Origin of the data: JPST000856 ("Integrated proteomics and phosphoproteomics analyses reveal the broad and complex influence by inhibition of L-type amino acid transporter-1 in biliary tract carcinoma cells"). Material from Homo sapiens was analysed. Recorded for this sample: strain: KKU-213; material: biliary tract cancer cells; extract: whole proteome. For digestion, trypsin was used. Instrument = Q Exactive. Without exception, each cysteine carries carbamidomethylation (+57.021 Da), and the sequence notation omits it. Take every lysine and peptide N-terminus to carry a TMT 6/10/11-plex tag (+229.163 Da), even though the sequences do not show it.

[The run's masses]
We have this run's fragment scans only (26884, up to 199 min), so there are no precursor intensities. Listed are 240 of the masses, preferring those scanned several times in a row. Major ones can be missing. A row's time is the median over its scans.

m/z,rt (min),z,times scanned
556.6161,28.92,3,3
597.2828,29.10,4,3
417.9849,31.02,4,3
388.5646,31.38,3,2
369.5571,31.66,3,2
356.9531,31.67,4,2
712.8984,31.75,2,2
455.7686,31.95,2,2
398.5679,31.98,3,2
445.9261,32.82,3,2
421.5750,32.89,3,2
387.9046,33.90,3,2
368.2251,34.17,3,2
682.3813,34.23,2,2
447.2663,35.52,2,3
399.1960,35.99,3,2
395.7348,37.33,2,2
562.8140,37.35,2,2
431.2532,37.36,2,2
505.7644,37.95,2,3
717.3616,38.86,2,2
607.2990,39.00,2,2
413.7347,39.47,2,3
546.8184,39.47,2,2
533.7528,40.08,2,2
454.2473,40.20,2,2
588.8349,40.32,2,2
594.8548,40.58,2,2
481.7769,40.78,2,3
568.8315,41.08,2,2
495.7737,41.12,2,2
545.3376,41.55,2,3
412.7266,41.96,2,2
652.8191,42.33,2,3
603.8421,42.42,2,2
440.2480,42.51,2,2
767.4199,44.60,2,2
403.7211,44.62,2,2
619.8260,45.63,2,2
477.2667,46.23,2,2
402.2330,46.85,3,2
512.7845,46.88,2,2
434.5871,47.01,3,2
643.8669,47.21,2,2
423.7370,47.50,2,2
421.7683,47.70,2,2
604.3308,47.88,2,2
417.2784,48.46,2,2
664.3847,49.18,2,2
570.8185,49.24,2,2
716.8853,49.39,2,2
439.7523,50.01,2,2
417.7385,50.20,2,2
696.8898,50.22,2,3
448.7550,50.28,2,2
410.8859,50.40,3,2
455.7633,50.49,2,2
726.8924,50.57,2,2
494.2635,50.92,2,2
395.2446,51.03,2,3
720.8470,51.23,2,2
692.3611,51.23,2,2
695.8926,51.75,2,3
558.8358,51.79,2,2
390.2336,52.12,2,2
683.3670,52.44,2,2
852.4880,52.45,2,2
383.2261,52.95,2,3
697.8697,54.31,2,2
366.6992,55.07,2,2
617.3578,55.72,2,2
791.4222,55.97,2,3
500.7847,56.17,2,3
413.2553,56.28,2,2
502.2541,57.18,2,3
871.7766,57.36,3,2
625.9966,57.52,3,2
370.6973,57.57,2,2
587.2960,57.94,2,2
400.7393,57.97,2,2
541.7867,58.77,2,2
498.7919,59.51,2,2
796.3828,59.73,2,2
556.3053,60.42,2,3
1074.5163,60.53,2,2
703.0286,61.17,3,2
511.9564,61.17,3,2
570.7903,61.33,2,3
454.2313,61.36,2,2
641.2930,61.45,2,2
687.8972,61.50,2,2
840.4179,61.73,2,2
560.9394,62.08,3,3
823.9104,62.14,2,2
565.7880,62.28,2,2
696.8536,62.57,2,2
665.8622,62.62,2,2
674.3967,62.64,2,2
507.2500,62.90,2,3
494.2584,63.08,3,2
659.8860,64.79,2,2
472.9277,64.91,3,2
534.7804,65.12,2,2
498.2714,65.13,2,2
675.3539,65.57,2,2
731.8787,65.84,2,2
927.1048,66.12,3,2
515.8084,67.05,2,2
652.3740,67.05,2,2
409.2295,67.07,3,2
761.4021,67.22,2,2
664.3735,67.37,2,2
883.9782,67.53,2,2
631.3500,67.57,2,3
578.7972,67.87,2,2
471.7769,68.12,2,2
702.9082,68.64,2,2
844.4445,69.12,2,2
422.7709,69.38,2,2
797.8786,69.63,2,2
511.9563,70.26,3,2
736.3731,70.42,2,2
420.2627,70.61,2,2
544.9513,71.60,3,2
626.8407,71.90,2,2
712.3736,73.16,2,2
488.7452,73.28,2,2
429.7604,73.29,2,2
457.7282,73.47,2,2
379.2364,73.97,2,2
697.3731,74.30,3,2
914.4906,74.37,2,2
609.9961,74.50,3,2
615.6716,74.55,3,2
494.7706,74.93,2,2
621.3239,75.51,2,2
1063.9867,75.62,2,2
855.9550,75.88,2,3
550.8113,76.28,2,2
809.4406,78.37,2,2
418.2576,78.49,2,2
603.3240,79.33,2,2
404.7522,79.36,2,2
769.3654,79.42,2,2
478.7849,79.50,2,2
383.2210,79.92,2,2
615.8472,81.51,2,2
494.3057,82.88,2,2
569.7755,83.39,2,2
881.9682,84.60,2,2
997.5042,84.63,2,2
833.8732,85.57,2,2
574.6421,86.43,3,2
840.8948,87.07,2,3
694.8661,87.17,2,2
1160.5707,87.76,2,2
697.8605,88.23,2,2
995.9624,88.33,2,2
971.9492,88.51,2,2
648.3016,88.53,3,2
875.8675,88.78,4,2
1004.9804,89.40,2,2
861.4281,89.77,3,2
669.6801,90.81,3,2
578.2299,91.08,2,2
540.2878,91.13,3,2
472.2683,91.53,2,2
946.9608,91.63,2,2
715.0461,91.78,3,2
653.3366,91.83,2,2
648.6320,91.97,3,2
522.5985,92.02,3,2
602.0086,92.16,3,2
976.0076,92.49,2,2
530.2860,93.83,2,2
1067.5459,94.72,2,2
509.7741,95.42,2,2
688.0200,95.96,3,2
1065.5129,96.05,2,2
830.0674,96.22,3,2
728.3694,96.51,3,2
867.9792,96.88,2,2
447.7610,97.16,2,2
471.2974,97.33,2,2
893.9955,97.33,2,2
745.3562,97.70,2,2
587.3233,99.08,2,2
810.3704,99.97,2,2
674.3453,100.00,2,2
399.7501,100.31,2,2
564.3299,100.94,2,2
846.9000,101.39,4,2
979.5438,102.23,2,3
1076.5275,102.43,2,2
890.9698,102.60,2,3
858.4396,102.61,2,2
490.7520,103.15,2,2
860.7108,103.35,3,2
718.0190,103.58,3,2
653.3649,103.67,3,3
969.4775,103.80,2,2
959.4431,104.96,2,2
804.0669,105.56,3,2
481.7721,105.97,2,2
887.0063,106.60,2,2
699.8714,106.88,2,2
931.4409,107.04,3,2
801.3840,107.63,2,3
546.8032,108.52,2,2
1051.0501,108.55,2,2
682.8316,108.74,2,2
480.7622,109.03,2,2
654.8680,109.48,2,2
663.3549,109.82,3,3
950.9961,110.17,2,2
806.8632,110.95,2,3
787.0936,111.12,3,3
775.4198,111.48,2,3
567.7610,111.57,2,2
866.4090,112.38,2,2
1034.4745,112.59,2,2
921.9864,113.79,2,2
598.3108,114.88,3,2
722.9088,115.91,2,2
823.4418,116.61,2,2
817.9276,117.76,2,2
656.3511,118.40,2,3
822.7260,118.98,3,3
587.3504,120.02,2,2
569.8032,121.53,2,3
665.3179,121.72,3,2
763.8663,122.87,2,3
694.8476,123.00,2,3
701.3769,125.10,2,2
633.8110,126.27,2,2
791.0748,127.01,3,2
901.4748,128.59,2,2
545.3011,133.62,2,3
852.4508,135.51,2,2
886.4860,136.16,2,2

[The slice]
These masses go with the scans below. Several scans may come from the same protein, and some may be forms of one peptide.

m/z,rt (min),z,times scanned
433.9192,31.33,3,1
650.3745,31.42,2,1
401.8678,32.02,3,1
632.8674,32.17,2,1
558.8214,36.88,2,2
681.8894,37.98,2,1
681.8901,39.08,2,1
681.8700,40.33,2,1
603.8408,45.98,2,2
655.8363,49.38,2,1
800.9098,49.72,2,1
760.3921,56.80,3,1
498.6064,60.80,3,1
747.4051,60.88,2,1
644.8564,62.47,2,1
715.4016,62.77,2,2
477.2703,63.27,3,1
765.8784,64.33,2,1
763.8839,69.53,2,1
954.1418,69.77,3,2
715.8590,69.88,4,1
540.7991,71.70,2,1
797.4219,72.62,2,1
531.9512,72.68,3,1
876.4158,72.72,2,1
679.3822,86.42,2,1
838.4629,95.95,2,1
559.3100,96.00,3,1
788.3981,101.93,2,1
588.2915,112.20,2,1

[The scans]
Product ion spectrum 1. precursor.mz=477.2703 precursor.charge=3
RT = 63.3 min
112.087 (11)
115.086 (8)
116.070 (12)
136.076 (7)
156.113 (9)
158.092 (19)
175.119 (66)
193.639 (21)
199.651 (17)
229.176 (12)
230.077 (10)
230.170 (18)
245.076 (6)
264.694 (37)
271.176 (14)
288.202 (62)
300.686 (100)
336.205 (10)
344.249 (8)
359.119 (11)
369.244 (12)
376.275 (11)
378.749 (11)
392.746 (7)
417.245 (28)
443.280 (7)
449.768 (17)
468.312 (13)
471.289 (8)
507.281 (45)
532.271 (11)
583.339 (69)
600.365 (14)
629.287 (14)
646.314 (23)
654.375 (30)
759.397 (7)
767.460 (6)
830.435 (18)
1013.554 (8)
Top candidate: RVDALNDEIR (prob. 0.99)
From: Structural maintenance of chromosomes protein 3 (SMC3, Q9UQE7)
Peaks accounted for: 300.69 (b3^2+), 583.34 (b3-17), 175.12 (y1), 288.20 (y2), 507.28 (b7^2+), 654.38 (b4-17), 417.25 (y3), 646.31 (y5), 193.64 (b1^2+), 158.09 (y1-17), 830.44 (y7), 230.17 (whole tag), 449.77 (b6^2+), 600.37 (b3), 629.29 (y5-17), 271.18 (y2-17), 468.31 (b2-17), 532.27 (y4), 112.09 (imm(R-17)), 359.12 (int(NDE)), 336.21 (b4^2+), 230.08 (int(ND)), 1013.55 (b7), 392.75 (b5^2+), 759.40 (y6), 767.46 (b5-17), 245.08 (int(DE))

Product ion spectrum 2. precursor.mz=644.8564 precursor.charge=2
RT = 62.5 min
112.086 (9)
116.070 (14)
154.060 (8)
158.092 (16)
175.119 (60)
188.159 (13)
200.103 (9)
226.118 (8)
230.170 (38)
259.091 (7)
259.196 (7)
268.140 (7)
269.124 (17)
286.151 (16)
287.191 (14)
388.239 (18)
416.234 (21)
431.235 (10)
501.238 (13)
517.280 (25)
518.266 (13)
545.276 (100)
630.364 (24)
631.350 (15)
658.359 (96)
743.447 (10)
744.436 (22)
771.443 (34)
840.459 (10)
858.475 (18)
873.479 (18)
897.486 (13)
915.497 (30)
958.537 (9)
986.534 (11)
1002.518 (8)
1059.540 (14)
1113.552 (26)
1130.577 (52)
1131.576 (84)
Top candidate: GEEILSGAQR (prob. 0.99)
From: Aspartate--tRNA ligase, cytoplasmic (DARS1, P14868)
Peaks accounted for: 545.28 (b3), 658.36 (b4), 175.12 (y1), 230.17 (whole tag), 771.44 (b5), 915.50 (b7), 517.28 (a3), 630.36 (a4), 744.44 (y7), 416.23 (b2), 873.48 (y8), 858.48 (b6), 388.24 (a2), 158.09 (y1-17), 286.15 (y2-17), 631.35 (y6), 287.19 (b1), 897.49 (b7-18), 501.24 (y5-17), 518.27 (y5), 986.53 (b8), 743.45 (a5), 431.24 (y4), 840.46 (b6-18), 200.10 (int(AQ)), 958.54 (a8), 112.09 (imm(R-17)), 1002.52 (y9), 259.09 (int(EE)), 259.20 (a1)

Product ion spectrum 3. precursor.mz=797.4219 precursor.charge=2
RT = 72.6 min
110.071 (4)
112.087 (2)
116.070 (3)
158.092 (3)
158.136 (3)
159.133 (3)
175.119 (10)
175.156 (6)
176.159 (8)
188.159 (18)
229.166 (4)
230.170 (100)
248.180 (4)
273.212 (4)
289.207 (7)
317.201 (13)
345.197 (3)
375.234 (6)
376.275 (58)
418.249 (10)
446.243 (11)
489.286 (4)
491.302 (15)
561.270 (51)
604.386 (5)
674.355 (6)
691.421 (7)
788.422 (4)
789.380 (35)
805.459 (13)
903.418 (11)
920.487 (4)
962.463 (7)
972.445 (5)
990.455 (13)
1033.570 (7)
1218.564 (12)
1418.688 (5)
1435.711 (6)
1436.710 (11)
Top candidate: SEDLDNSIDK (prob. 0.99)
From: Structural maintenance of chromosomes protein 3 (SMC3, Q9UQE7)
Peaks accounted for: 230.17 (whole tag), 376.28 (y1), 561.27 (b3), 789.38 (b5), 491.30 (y2), 990.46 (b7), 805.46 (y5), 317.20 (b1), 1218.56 (b9), 446.24 (b2), 903.42 (b6), 418.25 (a2), 289.21 (a1), 691.42 (y4), 962.46 (a7), 1033.57 (y7), 674.36 (b4), 972.45 (b7-18), 604.39 (y3), 788.42 (prec-18^2+), 920.49 (y6)

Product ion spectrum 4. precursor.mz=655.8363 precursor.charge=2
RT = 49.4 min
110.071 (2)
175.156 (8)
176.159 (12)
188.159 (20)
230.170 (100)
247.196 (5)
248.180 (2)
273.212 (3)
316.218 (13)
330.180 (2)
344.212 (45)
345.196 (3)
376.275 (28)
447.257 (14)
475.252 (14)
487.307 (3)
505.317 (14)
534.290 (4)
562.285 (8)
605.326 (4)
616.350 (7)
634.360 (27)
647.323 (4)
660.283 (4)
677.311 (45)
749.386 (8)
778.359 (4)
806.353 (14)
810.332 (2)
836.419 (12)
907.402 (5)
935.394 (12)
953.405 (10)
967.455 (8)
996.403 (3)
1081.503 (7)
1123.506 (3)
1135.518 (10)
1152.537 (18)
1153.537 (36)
Top candidate: NMSDEEK (prob. 0.99)
From: Tetratricopeptide repeat protein 1 (TTC1, Q99614)
Peaks accounted for: 230.17 (whole tag), 677.31 (b4), 344.21 (b1), 376.28 (y1), 634.36 (y3), 475.25 (b2), 505.32 (y2), 447.26 (a2), 806.35 (b5), 316.22 (a1), 935.39 (b6), 836.42 (y5), 562.29 (b3), 967.46 (y6), 749.39 (y4), 616.35 (y3-18), 907.40 (a6), 660.28 (b4-17), 534.29 (a3), 647.32 (prec-17^2+), 778.36 (a5), 487.31 (y2-18)

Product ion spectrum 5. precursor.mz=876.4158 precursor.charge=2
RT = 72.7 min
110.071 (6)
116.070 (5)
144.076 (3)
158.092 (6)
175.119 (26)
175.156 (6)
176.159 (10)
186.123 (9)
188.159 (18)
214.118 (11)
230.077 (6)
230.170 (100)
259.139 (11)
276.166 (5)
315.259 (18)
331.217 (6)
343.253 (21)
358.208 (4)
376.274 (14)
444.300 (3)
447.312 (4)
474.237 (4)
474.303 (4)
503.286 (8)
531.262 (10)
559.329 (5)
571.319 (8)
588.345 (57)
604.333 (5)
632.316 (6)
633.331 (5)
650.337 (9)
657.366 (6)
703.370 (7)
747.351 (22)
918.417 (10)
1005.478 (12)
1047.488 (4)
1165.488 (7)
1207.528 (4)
Top candidate: LCEN(+0.98)GNMN(+0.98)NVVTR (prob. 0.98)
From: Ubiquitin carboxyl-terminal hydrolase 15 (USP15, Q9Y4E8)
Peaks accounted for: 230.17 (whole tag), 588.35 (y5), 175.12 (y1), 747.35 (b4), 343.25 (b1), 315.26 (a1), 1005.48 (y9), 259.14 (y2-17), 214.12 (int(NV)), 918.42 (b6), 186.12 (int(NV-28)), 571.32 (y5-17), 503.29 (b2), 703.37 (y6), 158.09 (y1-17), 230.08 (int(N(+0.98)N)), 276.17 (y2), 604.33 (a3), 474.30 (y4), 358.21 (y3-17)

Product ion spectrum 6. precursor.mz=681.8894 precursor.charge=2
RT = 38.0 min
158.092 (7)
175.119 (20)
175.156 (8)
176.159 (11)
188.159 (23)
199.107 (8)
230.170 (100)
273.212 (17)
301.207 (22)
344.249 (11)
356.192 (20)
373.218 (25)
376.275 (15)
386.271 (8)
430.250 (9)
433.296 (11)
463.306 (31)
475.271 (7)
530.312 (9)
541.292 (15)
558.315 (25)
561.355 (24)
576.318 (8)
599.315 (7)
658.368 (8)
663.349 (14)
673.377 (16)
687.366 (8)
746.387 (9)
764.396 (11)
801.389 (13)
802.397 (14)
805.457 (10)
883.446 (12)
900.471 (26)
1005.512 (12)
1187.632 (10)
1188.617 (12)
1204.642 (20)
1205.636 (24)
Top candidate: RGN(+0.98)VAGDSK (prob. 0.98)
From: Elongation factor 1-alpha 1 (EEF1A1, P68104) (or a close relative)
Peaks accounted for: 230.17 (whole tag), 463.31 (y2), 900.47 (b7), 558.32 (b3), 673.38 (prec-17^2+), 541.29 (b3-17), 376.28 (y1), 883.45 (b7-17), 805.46 (y6), 386.27 (b1)

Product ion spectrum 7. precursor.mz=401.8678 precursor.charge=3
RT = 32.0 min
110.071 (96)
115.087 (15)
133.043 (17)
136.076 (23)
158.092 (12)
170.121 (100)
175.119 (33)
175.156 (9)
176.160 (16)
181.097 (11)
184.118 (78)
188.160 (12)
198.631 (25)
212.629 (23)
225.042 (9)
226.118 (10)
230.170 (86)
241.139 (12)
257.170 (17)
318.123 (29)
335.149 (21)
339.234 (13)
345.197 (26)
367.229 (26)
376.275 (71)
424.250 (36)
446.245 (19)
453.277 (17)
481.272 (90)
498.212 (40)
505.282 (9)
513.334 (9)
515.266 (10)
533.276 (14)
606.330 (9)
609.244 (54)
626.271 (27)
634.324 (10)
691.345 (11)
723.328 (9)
Top candidate: HGGPQYCR (prob. 0.99)
From: Prostaglandin E synthase (PTGES, O14684)
Peaks accounted for: 110.07 (imm(H)), 481.27 (b3), 230.17 (whole tag), 184.12 (b1^2+), 609.24 (y4-17), 498.21 (y3), 424.25 (b2), 175.12 (y1), 318.12 (y2-17), 626.27 (y4), 367.23 (b1), 212.63 (b2^2+), 136.08 (imm(Y)), 335.15 (y2), 133.04 (imm(C(cam))), 453.28 (a3), 339.23 (a1), 158.09 (y1-17), 241.14 (b3^2+), 226.12 (int(PQ)), 723.33 (y5)

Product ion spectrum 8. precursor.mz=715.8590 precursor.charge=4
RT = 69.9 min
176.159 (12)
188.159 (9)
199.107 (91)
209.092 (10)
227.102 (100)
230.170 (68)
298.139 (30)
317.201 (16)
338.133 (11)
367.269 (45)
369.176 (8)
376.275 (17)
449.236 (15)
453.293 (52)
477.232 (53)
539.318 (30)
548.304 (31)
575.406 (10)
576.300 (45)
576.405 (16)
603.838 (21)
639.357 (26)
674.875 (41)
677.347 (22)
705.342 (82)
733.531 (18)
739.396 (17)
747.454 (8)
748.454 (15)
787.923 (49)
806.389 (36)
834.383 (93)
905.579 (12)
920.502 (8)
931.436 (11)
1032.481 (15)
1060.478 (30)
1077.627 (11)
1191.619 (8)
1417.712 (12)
Top candidate: SCVEEPEPEPEAAEGDGDKK (prob. 0.99)
From: Hepatoma-derived growth factor (HDGF, P51858)
Peaks accounted for: 227.10 (int(EP)), 834.38 (b5), 199.11 (int(EP-28)), 705.34 (b4), 230.17 (whole tag), 477.23 (b2), 453.29 (y4^2+), 787.92 (y11^2+), 576.30 (b3), 367.27 (y2^2+), 674.88 (y9^2+), 806.39 (a5), 548.30 (a3), 298.14 (int(PEA)), 539.32 (y6^2+), 1060.48 (b7), 639.36 (y8^2+), 677.35 (a4), 603.84 (y7^2+), 733.53 (y2), 376.28 (y1), 739.40 (y10^2+), 317.20 (b1), 1032.48 (a7), 449.24 (a2), 905.58 (y4), 931.44 (b6), 1077.63 (y6), 209.09 (int(EP-18)), 369.18 (int(PEAA))

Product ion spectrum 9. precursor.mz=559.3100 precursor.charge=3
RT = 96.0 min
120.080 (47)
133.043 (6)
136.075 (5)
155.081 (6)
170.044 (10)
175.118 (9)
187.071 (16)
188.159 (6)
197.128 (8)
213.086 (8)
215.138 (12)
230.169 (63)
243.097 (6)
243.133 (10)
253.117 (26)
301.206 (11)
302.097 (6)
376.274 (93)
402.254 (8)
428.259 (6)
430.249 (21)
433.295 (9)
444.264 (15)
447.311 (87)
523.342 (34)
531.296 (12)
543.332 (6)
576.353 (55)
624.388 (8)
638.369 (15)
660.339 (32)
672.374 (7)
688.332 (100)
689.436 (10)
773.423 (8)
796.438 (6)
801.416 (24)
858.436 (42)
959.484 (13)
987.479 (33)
Top candidate: AEEELGELEAK (prob. 0.99)
From: Structural maintenance of chromosomes protein 3 (SMC3, Q9UQE7)
Peaks accounted for: 688.33 (b4), 376.27 (y1), 447.31 (y2), 230.17 (whole tag), 576.35 (y3), 858.44 (b6), 987.48 (b7), 660.34 (a4), 801.42 (b5), 430.25 (b2), 187.07 (int(GE)), 959.48 (a7), 215.14 (int(EL-28)), 531.30 (a3), 301.21 (b1), 689.44 (y4), 243.13 (int(EL)), 773.42 (a5), 402.25 (a2)

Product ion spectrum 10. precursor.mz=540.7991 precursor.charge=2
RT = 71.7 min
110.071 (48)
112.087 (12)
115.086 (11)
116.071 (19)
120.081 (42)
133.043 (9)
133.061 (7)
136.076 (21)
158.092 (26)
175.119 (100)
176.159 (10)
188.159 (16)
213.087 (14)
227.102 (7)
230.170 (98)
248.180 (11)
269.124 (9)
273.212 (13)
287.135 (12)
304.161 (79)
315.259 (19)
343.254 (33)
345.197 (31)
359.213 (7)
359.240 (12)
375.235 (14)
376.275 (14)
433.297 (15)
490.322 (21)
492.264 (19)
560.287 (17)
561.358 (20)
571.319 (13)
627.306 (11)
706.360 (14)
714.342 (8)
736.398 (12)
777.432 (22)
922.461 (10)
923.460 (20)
Top candidate: LFATDER (prob. 0.75) / something unlisted (prob. 0.25)
From: tRNA N6-adenosine threonylcarbamoyltransferase (OSGEP, Q9NPF4), if the peptide is right
Peaks accounted for: 175.12 (y1), 230.17 (whole tag), 304.16 (y2), 120.08 (imm(F)), 343.25 (b1), 158.09 (y1-17), 777.43 (b5), 490.32 (b2), 561.36 (b3), 315.26 (a1), 112.09 (imm(R-17)), 287.14 (y2-17)

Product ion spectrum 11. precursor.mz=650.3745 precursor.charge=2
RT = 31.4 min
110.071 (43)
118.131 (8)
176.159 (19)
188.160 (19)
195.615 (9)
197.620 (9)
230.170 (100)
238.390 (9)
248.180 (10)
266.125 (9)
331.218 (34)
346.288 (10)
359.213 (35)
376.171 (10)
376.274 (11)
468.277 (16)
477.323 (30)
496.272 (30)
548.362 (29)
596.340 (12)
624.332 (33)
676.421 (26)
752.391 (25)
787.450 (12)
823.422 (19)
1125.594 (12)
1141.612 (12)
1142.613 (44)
Top candidate: EHQQATK (prob. 0.99)
From: Ubiquitin carboxyl-terminal hydrolase 15 (USP15, Q9Y4E8)
Peaks accounted for: 230.17 (whole tag), 110.07 (imm(H)), 359.21 (b1), 331.22 (a1), 624.33 (b3), 477.32 (y2), 496.27 (b2), 548.36 (y3), 676.42 (y4), 752.39 (b4), 823.42 (b5), 468.28 (a2), 596.34 (a3), 787.45 (y5-17), 376.27 (y1), 266.13 (int(HQ))

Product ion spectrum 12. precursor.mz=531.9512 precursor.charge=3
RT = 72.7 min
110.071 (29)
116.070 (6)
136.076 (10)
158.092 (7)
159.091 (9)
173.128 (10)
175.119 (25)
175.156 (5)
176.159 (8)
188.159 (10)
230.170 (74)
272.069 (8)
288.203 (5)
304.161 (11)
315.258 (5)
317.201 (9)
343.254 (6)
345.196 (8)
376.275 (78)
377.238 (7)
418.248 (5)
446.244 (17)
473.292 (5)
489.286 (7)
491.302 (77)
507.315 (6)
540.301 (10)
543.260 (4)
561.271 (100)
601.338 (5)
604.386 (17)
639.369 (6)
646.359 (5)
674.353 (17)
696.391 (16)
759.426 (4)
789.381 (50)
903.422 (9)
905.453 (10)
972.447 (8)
Same neutral mass as scan 3, in a different charge state and at about the same time. Recurring here: that scan's b2, b3, b4, b5, b6, y1, y2 and y3.
Top candidate: SEDLDNSIDK (prob. 0.99)
From: Structural maintenance of chromosomes protein 3 (SMC3, Q9UQE7)
Peaks accounted for: 561.27 (b3), 376.28 (y1), 491.30 (y2), 230.17 (whole tag), 789.38 (b5), 674.35 (b4), 604.39 (y3), 446.24 (b2), 317.20 (b1), 903.42 (b6), 345.20 (y7^3+), 972.45 (b7-18), 418.25 (a2), 646.36 (a4), 473.29 (y2-18), 543.26 (b3-18)

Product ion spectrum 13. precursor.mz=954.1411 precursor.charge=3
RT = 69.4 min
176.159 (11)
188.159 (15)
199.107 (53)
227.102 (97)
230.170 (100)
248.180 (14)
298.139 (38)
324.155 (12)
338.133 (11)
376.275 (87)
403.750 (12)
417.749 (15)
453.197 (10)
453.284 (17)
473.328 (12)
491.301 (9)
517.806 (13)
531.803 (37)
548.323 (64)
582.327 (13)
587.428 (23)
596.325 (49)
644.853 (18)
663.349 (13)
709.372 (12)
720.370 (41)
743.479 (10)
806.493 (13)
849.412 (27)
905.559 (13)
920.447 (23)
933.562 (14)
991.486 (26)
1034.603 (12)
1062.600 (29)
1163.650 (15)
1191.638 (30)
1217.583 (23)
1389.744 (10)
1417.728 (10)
Top candidate: KSCVEEPEPEPEAAEGDGDK (prob. 0.99)
From: Hepatoma-derived growth factor (HDGF, P51858)
Peaks accounted for: 230.17 (whole tag), 227.10 (int(EP)), 376.28 (y1), 548.32 (y3), 199.11 (int(EP-28)), 596.33 (b6^2+), 720.37 (y5), 298.14 (int(PEA)), 531.80 (b5^2+), 1191.64 (b6), 1062.60 (b5), 849.41 (y6), 991.49 (y8), 920.45 (y7), 587.43 (b1), 1217.58 (y10), 644.85 (b7^2+), 1163.65 (a6), 417.75 (b3^2+), 933.56 (b4), 663.35 (y4), 806.49 (a3), 905.56 (a4), 324.16 (int(PEP)), 709.37 (b8^2+), 1034.60 (a5), 1389.74 (a8), 1417.73 (b8), 453.20 (int(EPEP)), 491.30 (y2)

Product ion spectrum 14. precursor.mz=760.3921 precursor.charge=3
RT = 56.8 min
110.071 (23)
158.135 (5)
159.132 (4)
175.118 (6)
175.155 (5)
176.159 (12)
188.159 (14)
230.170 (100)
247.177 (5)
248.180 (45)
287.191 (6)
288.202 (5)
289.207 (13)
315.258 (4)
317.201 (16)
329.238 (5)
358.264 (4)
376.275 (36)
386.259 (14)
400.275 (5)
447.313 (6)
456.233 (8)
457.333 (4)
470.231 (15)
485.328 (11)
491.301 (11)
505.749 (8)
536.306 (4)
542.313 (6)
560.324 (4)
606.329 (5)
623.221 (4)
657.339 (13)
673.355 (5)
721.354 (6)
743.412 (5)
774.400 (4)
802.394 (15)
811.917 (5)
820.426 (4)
Top candidate: SPQN(+0.98)GESGKDVDDDK (prob. 0.90)
From: Double-stranded RNA-binding protein Staufen homolog 2 (STAU2, Q9NUL3)
Peaks accounted for: 230.17 (whole tag), 376.28 (y1), 317.20 (b1), 386.26 (a2), 657.34 (b4), 289.21 (a1), 491.30 (y2), 542.31 (b3), 721.35 (y4), 811.92 (y11^2+), 606.33 (y3), 358.26 (y1-18), 774.40 (y10-18^2+), 820.43 (y5)

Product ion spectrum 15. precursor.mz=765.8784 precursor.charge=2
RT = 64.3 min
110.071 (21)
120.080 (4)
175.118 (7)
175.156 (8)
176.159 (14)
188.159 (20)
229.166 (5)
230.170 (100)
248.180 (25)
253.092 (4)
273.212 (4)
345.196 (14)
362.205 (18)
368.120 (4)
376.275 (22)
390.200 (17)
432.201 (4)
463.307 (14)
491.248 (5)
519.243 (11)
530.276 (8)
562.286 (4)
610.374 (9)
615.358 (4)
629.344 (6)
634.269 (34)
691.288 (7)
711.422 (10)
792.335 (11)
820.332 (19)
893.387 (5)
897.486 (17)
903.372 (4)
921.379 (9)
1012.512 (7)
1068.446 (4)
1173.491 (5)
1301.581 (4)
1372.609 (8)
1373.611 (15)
Top candidate: CEDGETFSK (prob. 0.99)
From: CCN family member 1 (CCN1, O00622)
Peaks accounted for: 230.17 (whole tag), 634.27 (b3), 376.28 (y1), 820.33 (b5), 362.21 (a1), 390.20 (b1), 897.49 (y6), 463.31 (y2), 792.34 (a5), 519.24 (b2), 711.42 (y4), 610.37 (y3), 921.38 (b6), 1012.51 (y7), 691.29 (b4), 893.39 (a6), 491.25 (a2), 903.37 (b6-18), 120.08 (imm(F)), 1068.45 (b7)

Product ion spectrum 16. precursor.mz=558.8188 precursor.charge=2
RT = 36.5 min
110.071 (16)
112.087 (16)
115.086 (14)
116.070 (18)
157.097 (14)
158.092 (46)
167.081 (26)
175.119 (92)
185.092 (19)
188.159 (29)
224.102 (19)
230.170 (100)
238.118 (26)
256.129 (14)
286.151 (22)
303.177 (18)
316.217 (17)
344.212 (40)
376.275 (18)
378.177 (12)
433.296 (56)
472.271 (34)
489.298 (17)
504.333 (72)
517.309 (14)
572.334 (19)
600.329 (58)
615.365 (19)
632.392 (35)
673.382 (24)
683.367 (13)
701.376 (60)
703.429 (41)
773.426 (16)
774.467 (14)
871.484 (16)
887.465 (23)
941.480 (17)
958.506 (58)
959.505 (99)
Top candidate: NQQTIGAR (prob. 0.99)
From: eIF5-mimic protein 2 (BZW1, Q7L1Q6)
Peaks accounted for: 230.17 (whole tag), 175.12 (y1), 701.38 (b4), 600.33 (b3), 158.09 (y1-17), 344.21 (b1), 472.27 (b2), 673.38 (a4), 286.15 (y3-17), 572.33 (a3), 303.18 (y3), 316.22 (a1), 773.43 (y7), 871.48 (b6), 112.09 (imm(R-17)), 517.31 (y5), 683.37 (b4-18)

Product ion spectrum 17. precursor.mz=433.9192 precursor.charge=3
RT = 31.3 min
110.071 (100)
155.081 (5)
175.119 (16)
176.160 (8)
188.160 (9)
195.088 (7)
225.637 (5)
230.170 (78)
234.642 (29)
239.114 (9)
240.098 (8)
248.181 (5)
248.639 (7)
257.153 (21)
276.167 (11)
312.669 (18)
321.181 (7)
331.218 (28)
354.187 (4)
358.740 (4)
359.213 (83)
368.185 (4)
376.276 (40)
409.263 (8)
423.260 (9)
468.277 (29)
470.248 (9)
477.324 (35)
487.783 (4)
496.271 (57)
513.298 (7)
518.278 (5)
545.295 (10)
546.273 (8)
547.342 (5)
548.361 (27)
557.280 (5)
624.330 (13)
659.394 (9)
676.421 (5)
The same neutral mass as scan 11, in a different charge state and at about the same time. Recurring here: that scan's b1, b2, b3, y1, y2, y3 and y4.
Top candidate: EHQQATK (prob. 0.99)
From: Ubiquitin carboxyl-terminal hydrolase 15 (USP15, Q9Y4E8)
Peaks accounted for: 110.07 (imm(H)), 359.21 (b1), 230.17 (whole tag), 496.27 (b2), 376.28 (y1), 477.32 (y2), 468.28 (a2), 331.22 (a1), 548.36 (y3), 312.67 (b3^2+), 624.33 (b3), 659.39 (y4-17), 248.64 (b2^2+), 676.42 (y4), 368.19 (b4-17^2+)

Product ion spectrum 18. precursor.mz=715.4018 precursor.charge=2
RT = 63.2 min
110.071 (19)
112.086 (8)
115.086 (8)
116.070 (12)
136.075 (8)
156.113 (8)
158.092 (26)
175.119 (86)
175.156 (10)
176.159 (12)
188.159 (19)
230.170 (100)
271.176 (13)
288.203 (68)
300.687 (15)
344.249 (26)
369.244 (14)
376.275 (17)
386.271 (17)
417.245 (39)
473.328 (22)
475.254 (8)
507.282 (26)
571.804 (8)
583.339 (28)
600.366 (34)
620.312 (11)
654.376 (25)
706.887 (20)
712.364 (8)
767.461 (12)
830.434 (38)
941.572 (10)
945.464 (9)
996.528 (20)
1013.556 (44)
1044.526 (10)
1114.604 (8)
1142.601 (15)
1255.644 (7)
The same neutral mass as scan 1, at another charge and at about the same time. Recurring here: scan 1's b3, b7, b7^2+, y1, y2, y3 and y7.
Top candidate: RVDALNDEIR (prob. 0.99)
From: Structural maintenance of chromosomes protein 3 (SMC3, Q9UQE7)
Peaks accounted for: 230.17 (whole tag), 175.12 (y1), 288.20 (y2), 1013.56 (b7), 417.25 (y3), 830.43 (y7), 600.37 (b3), 583.34 (b3-17), 158.09 (y1-17), 507.28 (b7^2+), 654.38 (b4-17), 706.89 (prec-17^2+), 996.53 (b7-17), 386.27 (b1), 1142.60 (b8), 271.18 (y2-17), 767.46 (b5-17), 1044.53 (y9), 945.46 (y8), 112.09 (imm(R-17)), 571.80 (b8^2+), 1114.60 (a8)

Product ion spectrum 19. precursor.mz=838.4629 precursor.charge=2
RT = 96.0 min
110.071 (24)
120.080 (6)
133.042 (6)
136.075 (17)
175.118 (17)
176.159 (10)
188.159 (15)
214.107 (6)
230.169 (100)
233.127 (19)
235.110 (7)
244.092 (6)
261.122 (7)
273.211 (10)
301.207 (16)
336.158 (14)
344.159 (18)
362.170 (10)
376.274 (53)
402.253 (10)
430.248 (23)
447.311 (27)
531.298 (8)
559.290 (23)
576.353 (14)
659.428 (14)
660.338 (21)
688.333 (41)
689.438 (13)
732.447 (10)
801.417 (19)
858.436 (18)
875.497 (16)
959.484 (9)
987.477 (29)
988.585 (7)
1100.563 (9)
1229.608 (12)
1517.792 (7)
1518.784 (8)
Same neutral mass as scan 9, at another charge and at about the same time. The peaks in common include scan 9's b4, b5, b6, b7, y1, y2, y3 and y4.
Top candidate: AEEELGELEAK (prob. 0.99)
From: Structural maintenance of chromosomes protein 3 (SMC3, Q9UQE7)
Peaks accounted for: 230.17 (whole tag), 376.27 (y1), 688.33 (b4), 987.48 (b7), 447.31 (y2), 559.29 (b3), 430.25 (b2), 660.34 (a4), 801.42 (b5), 858.44 (b6), 875.50 (y6), 301.21 (b1), 576.35 (y3), 689.44 (y4), 1229.61 (b9), 273.21 (a1), 402.25 (a2), 959.48 (a7), 1100.56 (b8), 531.30 (a3), 988.59 (y7)

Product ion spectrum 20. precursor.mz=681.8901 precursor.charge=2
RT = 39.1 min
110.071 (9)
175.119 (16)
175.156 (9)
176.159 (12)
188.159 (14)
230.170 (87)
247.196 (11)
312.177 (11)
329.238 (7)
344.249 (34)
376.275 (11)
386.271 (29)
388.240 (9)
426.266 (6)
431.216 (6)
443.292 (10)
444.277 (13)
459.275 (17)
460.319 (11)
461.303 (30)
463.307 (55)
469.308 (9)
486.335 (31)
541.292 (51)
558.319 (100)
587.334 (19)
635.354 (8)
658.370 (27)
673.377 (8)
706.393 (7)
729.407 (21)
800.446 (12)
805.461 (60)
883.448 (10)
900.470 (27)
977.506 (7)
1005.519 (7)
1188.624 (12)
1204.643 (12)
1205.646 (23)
Same precursor as scan 6. Shared peaks include that scan's b1, b3, b7, y1, y2 and y6.
Top candidate: RGN(+0.98)VAGDSK (prob. 0.99)
From: Elongation factor 1-alpha 1 (EEF1A1, P68104) (or a close relative)
Peaks accounted for: 558.32 (b3), 230.17 (whole tag), 805.46 (y6), 463.31 (y2), 541.29 (b3-17), 386.27 (b1), 900.47 (b7), 376.28 (y1), 883.45 (b7-17), 443.29 (b2), 673.38 (prec-17^2+), 635.35 (y4), 977.51 (y8), 706.39 (y5), 426.27 (b2-17)

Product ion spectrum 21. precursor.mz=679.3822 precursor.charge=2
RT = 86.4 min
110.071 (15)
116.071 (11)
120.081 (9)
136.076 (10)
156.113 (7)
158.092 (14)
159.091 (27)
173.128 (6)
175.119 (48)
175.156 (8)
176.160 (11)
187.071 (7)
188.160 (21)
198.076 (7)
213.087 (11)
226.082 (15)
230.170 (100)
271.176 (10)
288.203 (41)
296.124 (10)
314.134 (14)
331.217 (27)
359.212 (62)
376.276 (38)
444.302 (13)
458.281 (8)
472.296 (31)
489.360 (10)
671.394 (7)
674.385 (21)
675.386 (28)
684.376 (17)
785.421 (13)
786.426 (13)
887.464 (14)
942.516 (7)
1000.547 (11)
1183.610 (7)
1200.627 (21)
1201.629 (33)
Top candidate: ELPDTVGELR (prob. 0.99)
From: E3 ubiquitin-protein ligase LRSAM1 (LRSAM1, Q6UWE0)
Peaks accounted for: 230.17 (whole tag), 359.21 (b1), 175.12 (y1), 288.20 (y2), 472.30 (b2), 331.22 (a1), 674.39 (y6), 684.38 (b4), 158.09 (y1-17), 314.13 (int(PDT)), 444.30 (a2), 786.43 (b5 M+1), 785.42 (b5), 296.12 (int(PDT-18)), 271.18 (y2-17)

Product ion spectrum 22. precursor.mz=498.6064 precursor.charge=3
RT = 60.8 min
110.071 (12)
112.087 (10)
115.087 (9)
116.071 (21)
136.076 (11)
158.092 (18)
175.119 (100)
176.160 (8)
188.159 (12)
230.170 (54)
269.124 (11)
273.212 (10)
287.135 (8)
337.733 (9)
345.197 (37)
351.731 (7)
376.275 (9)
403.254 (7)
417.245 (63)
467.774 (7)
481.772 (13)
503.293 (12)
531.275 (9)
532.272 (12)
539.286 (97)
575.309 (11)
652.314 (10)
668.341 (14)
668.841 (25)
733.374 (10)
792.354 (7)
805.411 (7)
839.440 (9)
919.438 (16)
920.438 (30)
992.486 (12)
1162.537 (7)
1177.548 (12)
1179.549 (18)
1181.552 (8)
Top candidate: DKMEDIER (prob. 0.99)
From: Structural maintenance of chromosomes protein 3 (SMC3, Q9UQE7)
Peaks accounted for: 175.12 (y1), 539.29 (b5^2+), 417.25 (y3), 230.17 (whole tag), 345.20 (b1), 158.09 (y1-17), 481.77 (b4^2+), 532.27 (y4), 575.31 (y7^2+), 733.37 (int(KMED)), 112.09 (imm(R-17)), 287.14 (y2-17), 351.73 (b2^2+), 792.35 (y6)

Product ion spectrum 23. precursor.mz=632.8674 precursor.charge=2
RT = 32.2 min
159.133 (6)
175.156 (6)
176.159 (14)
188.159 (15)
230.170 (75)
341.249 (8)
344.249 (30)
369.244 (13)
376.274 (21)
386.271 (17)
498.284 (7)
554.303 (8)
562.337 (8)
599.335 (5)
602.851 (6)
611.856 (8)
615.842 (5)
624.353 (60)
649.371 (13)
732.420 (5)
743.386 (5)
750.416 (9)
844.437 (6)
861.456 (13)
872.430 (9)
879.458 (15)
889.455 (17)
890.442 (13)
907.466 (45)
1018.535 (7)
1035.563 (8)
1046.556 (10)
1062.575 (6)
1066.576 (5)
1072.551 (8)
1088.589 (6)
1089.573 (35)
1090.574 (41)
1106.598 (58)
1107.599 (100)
Top candidate: RETSGEK (prob. 0.99)
From: Structural maintenance of chromosomes protein 3 (SMC3, Q9UQE7) (or a close relative)
Peaks accounted for: 230.17 (whole tag), 624.35 (prec-17^2+), 376.27 (y1), 889.46 (b6), 386.27 (b1), 879.46 (y6), 861.46 (y6-18), 649.37 (y4), 872.43 (b6-17), 750.42 (y5), 562.34 (y3), 498.28 (b2-17), 743.39 (b5-17), 599.34 (b3-17)

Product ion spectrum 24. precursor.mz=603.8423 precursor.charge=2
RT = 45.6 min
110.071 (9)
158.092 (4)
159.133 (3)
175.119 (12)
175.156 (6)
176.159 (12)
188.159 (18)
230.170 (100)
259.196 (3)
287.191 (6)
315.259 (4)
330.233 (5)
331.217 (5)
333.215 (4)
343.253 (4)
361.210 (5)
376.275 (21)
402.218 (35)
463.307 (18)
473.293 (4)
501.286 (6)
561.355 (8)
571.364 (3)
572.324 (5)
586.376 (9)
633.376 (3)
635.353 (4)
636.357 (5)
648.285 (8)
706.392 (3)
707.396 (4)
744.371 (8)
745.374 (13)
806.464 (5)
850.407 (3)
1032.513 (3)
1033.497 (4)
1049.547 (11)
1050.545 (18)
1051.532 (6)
Against scan 6, this peptide measures about 156.09 Da lighter. Shared peaks include scan 6's y1 and y2. Moved by the same mass: scan 6's b3 to 402.22 (b2 here), b7 to 744.37 (b6 here).
Top candidate: GN(+0.98)VAGDSK (prob. 0.99)
From: Elongation factor 1-alpha 1 (EEF1A1, P68104) (or a close relative)
Peaks accounted for: 230.17 (whole tag), 402.22 (b2), 376.28 (y1), 463.31 (y2), 744.37 (b6), 287.19 (b1), 501.29 (b3), 572.32 (b4), 473.29 (a3), 635.35 (y4), 259.20 (a1), 706.39 (y5)

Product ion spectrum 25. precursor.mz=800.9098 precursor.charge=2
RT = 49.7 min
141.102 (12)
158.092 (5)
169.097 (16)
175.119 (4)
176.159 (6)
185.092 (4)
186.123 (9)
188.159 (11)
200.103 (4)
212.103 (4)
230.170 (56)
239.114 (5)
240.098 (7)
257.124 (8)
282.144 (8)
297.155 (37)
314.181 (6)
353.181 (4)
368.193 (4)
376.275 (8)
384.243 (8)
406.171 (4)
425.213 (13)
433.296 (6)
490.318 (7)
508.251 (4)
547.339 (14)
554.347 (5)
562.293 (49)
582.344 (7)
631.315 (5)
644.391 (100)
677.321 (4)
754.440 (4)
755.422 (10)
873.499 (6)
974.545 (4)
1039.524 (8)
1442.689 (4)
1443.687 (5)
Top candidate: PGPTPSGTN(+0.98)VGSSGR (prob. 0.85) / something unlisted (prob. 0.15)
From: Protein transport protein Sec61 subunit beta (SEC61B, P60468)
Peaks accounted for: 230.17 (whole tag), 562.29 (y6), 384.24 (b2), 1039.52 (b9), 582.34 (b4), 158.09 (y1-17), 554.35 (a4), 677.32 (y7), 175.12 (y1)

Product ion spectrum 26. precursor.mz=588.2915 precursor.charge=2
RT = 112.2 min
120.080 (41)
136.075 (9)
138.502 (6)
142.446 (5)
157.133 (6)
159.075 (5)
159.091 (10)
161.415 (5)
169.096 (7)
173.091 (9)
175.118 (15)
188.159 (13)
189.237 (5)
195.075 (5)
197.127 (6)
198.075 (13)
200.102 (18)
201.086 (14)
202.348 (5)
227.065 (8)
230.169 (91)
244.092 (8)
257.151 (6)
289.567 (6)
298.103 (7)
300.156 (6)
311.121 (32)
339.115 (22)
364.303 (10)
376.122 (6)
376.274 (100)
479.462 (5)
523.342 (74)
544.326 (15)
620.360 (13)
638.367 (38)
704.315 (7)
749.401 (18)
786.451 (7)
Top candidate: unknown

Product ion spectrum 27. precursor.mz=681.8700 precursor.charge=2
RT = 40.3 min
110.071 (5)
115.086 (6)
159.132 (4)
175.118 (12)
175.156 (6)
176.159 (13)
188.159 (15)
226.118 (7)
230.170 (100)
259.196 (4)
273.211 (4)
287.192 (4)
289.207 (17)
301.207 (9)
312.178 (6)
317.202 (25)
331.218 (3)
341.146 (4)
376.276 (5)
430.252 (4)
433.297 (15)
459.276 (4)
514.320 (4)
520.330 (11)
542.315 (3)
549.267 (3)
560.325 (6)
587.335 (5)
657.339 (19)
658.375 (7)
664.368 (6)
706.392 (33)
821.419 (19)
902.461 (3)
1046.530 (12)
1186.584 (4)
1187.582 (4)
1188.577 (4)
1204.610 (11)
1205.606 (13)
Compared with scan 14, this peptide measures about 916.43 Da lighter. The peaks in common include that scan's b1, b3, b4 and y1.
Top candidate: SPQN(+0.98)GESGK (prob. 0.99)
From: Double-stranded RNA-binding protein Staufen homolog 2 (STAU2, Q9NUL3)
Peaks accounted for: 230.17 (whole tag), 706.39 (y5), 317.20 (b1), 821.42 (y6), 657.34 (b4), 289.21 (a1), 433.30 (y2), 1046.53 (y8), 520.33 (y3), 376.28 (y1), 341.15 (int(PQN(+0.98))), 514.32 (a3), 542.32 (b3)

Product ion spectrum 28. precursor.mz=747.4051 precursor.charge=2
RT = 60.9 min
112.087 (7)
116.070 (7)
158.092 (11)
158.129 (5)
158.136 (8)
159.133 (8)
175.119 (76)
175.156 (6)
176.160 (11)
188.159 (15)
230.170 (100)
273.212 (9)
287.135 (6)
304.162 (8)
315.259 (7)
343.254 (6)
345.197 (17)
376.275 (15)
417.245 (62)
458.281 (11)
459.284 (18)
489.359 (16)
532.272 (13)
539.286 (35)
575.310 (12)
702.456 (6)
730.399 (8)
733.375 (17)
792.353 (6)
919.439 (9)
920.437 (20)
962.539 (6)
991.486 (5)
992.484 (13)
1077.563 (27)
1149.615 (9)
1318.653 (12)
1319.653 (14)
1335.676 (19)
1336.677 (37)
The same neutral mass as scan 22, in a different charge state and at about the same time. The peaks in common include that scan's b1, b5^2+, y1, y3, y4, y6 and y7^2+.
Top candidate: DKMEDIER (prob. 0.99)
From: Structural maintenance of chromosomes protein 3 (SMC3, Q9UQE7)
Peaks accounted for: 230.17 (whole tag), 175.12 (y1), 417.25 (y3), 539.29 (b5^2+), 1077.56 (b5), 345.20 (b1), 733.38 (int(KMED)), 532.27 (y4), 575.31 (y7^2+), 158.09 (y1-17), 1149.62 (y7), 304.16 (y2), 112.09 (imm(R-17)), 702.46 (b2), 962.54 (b4), 287.14 (y2-17), 792.35 (y6)

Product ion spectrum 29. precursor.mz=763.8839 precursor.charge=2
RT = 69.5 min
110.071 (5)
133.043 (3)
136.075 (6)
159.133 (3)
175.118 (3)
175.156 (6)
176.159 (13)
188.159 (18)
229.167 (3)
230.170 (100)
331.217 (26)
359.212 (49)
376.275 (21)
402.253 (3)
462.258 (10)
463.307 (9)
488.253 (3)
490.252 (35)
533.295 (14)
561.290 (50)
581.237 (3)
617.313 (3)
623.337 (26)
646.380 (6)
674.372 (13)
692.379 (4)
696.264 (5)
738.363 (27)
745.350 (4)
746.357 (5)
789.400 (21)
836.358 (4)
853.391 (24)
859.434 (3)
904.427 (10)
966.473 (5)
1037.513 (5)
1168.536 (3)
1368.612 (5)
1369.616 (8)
Top candidate: EMAIN(+0.98)DCSK (prob. 0.99)
From: Tetratricopeptide repeat protein 1 (TTC1, Q99614)
Peaks accounted for: 230.17 (whole tag), 561.29 (b3), 359.21 (b1), 490.25 (b2), 738.36 (y4), 331.22 (a1), 623.34 (y3), 853.39 (y5), 376.28 (y1), 789.40 (b5), 533.30 (a3), 674.37 (b4), 462.26 (a2), 904.43 (b6), 463.31 (y2), 646.38 (a4), 966.47 (y6), 1037.51 (y7), 836.36 (y5-17), 133.04 (imm(C(cam)))

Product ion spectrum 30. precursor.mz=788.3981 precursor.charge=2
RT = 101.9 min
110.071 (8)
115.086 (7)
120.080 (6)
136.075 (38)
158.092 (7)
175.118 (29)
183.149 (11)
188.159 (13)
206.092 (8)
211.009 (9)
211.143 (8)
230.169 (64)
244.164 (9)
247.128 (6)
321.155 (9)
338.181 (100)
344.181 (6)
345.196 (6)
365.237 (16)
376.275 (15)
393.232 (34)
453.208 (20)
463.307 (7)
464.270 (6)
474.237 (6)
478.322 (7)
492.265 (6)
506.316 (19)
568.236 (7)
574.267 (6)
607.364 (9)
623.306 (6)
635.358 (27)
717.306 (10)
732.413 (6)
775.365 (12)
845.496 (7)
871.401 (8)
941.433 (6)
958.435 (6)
Top candidate: YLEPLYN(+0.98)DYR (prob. 0.99)
From: Pre-mRNA-splicing factor 38A (PRPF38A, Q8NAV1)
Peaks accounted for: 338.18 (y2), 230.17 (whole tag), 136.08 (imm(Y)), 393.23 (b1), 175.12 (y1), 635.36 (b3), 453.21 (y3), 506.32 (b2), 365.24 (a1), 183.15 (int(PL-28)), 321.16 (y2-17), 607.36 (a3), 211.14 (int(PL)), 478.32 (a2), 158.09 (y1-17), 568.24 (y4), 845.50 (b5), 941.43 (y7), 732.41 (b4)

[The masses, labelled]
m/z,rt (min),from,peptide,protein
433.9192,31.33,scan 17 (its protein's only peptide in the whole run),EHQQATK,USP15 (rests on one peptide)
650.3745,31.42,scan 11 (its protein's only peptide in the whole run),EHQQATK,USP15 (rests on one peptide)
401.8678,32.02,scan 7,HGGPQYCR,PTGES
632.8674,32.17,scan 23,RETSGEK,SMC3 (or a close relative)
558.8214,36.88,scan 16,NQQTIGAR,BZW1
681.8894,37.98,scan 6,RGN(+0.98)VAGDSK,EEF1A1 (or a close relative)
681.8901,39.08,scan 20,RGN(+0.98)VAGDSK,EEF1A1 (or a close relative)
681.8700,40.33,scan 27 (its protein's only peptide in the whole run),SPQN(+0.98)GESGK,STAU2 (rests on one peptide)
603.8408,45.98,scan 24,GN(+0.98)VAGDSK,EEF1A1 (or a close relative)
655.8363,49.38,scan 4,NMSDEEK,TTC1
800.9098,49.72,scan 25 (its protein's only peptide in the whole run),PGPTPSGTN(+0.98)VGSSGR,SEC61B (rests on one peptide)
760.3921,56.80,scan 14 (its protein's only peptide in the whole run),SPQN(+0.98)GESGKDVDDDK,STAU2 (rests on one peptide)
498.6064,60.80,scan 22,DKMEDIER,SMC3
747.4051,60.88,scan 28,DKMEDIER,SMC3
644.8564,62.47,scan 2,GEEILSGAQR,DARS1
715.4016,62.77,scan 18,RVDALNDEIR,SMC3
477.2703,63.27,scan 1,RVDALNDEIR,SMC3
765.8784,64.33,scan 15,CEDGETFSK,CCN1
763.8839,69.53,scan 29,EMAIN(+0.98)DCSK,TTC1
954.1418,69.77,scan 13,KSCVEEPEPEPEAAEGDGDK,HDGF
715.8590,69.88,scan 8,SCVEEPEPEPEAAEGDGDKK,HDGF
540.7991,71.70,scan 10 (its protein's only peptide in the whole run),LFATDER (uncertain),"OSGEP, if the peptide is right (rests on one peptide)"
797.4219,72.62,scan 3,SEDLDNSIDK,SMC3
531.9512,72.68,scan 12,SEDLDNSIDK,SMC3
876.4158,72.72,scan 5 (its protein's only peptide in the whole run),LCEN(+0.98)GNMN(+0.98)NVVTR,USP15 (rests on one peptide)
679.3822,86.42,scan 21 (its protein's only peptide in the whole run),ELPDTVGELR,LRSAM1 (rests on one peptide)
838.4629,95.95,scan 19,AEEELGELEAK,SMC3
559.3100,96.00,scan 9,AEEELGELEAK,SMC3
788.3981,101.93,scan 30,YLEPLYN(+0.98)DYR,PRPF38A
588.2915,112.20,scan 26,unlabelled,-

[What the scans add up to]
- Scans 1, 3, 9, 12, 18, 19, 22, 23 and 28: 5 peptides of Structural maintenance of chromosomes protein 3 (SMC3, Q9UQE7). These scans cover residues 246-252, 265-272, 685-695, 796-805 and 880-889 of its 1217 residues. 1 of the peptides could also come from a close relative.
- Scans 4 and 29: 2 peptides of Tetratricopeptide repeat protein 1 (TTC1, Q99614). These scans cover residues 103-109 and 172-180 of its 292 residues.
- Scans 5, 11 and 17: 2 peptides of Ubiquitin carboxyl-terminal hydrolase 15 (USP15, Q9Y4E8). These scans cover residues 138-150 and 814-820 of its 981 residues.
- Scans 6, 20 and 24: 2 peptides of Elongation factor 1-alpha 1 (EEF1A1, P68104). These scans cover residues 322-330 of its 462 residues. Each could also come from a close relative.
- Scans 8 and 13: 2 peptides of Hepatoma-derived growth factor (HDGF, P51858). These scans cover residues 106-126 of its 240 residues.
- Scans 14 and 27: 2 peptides of Double-stranded RNA-binding protein Staufen homolog 2 (STAU2, Q9NUL3). These scans cover residues 188-202 of its 570 residues.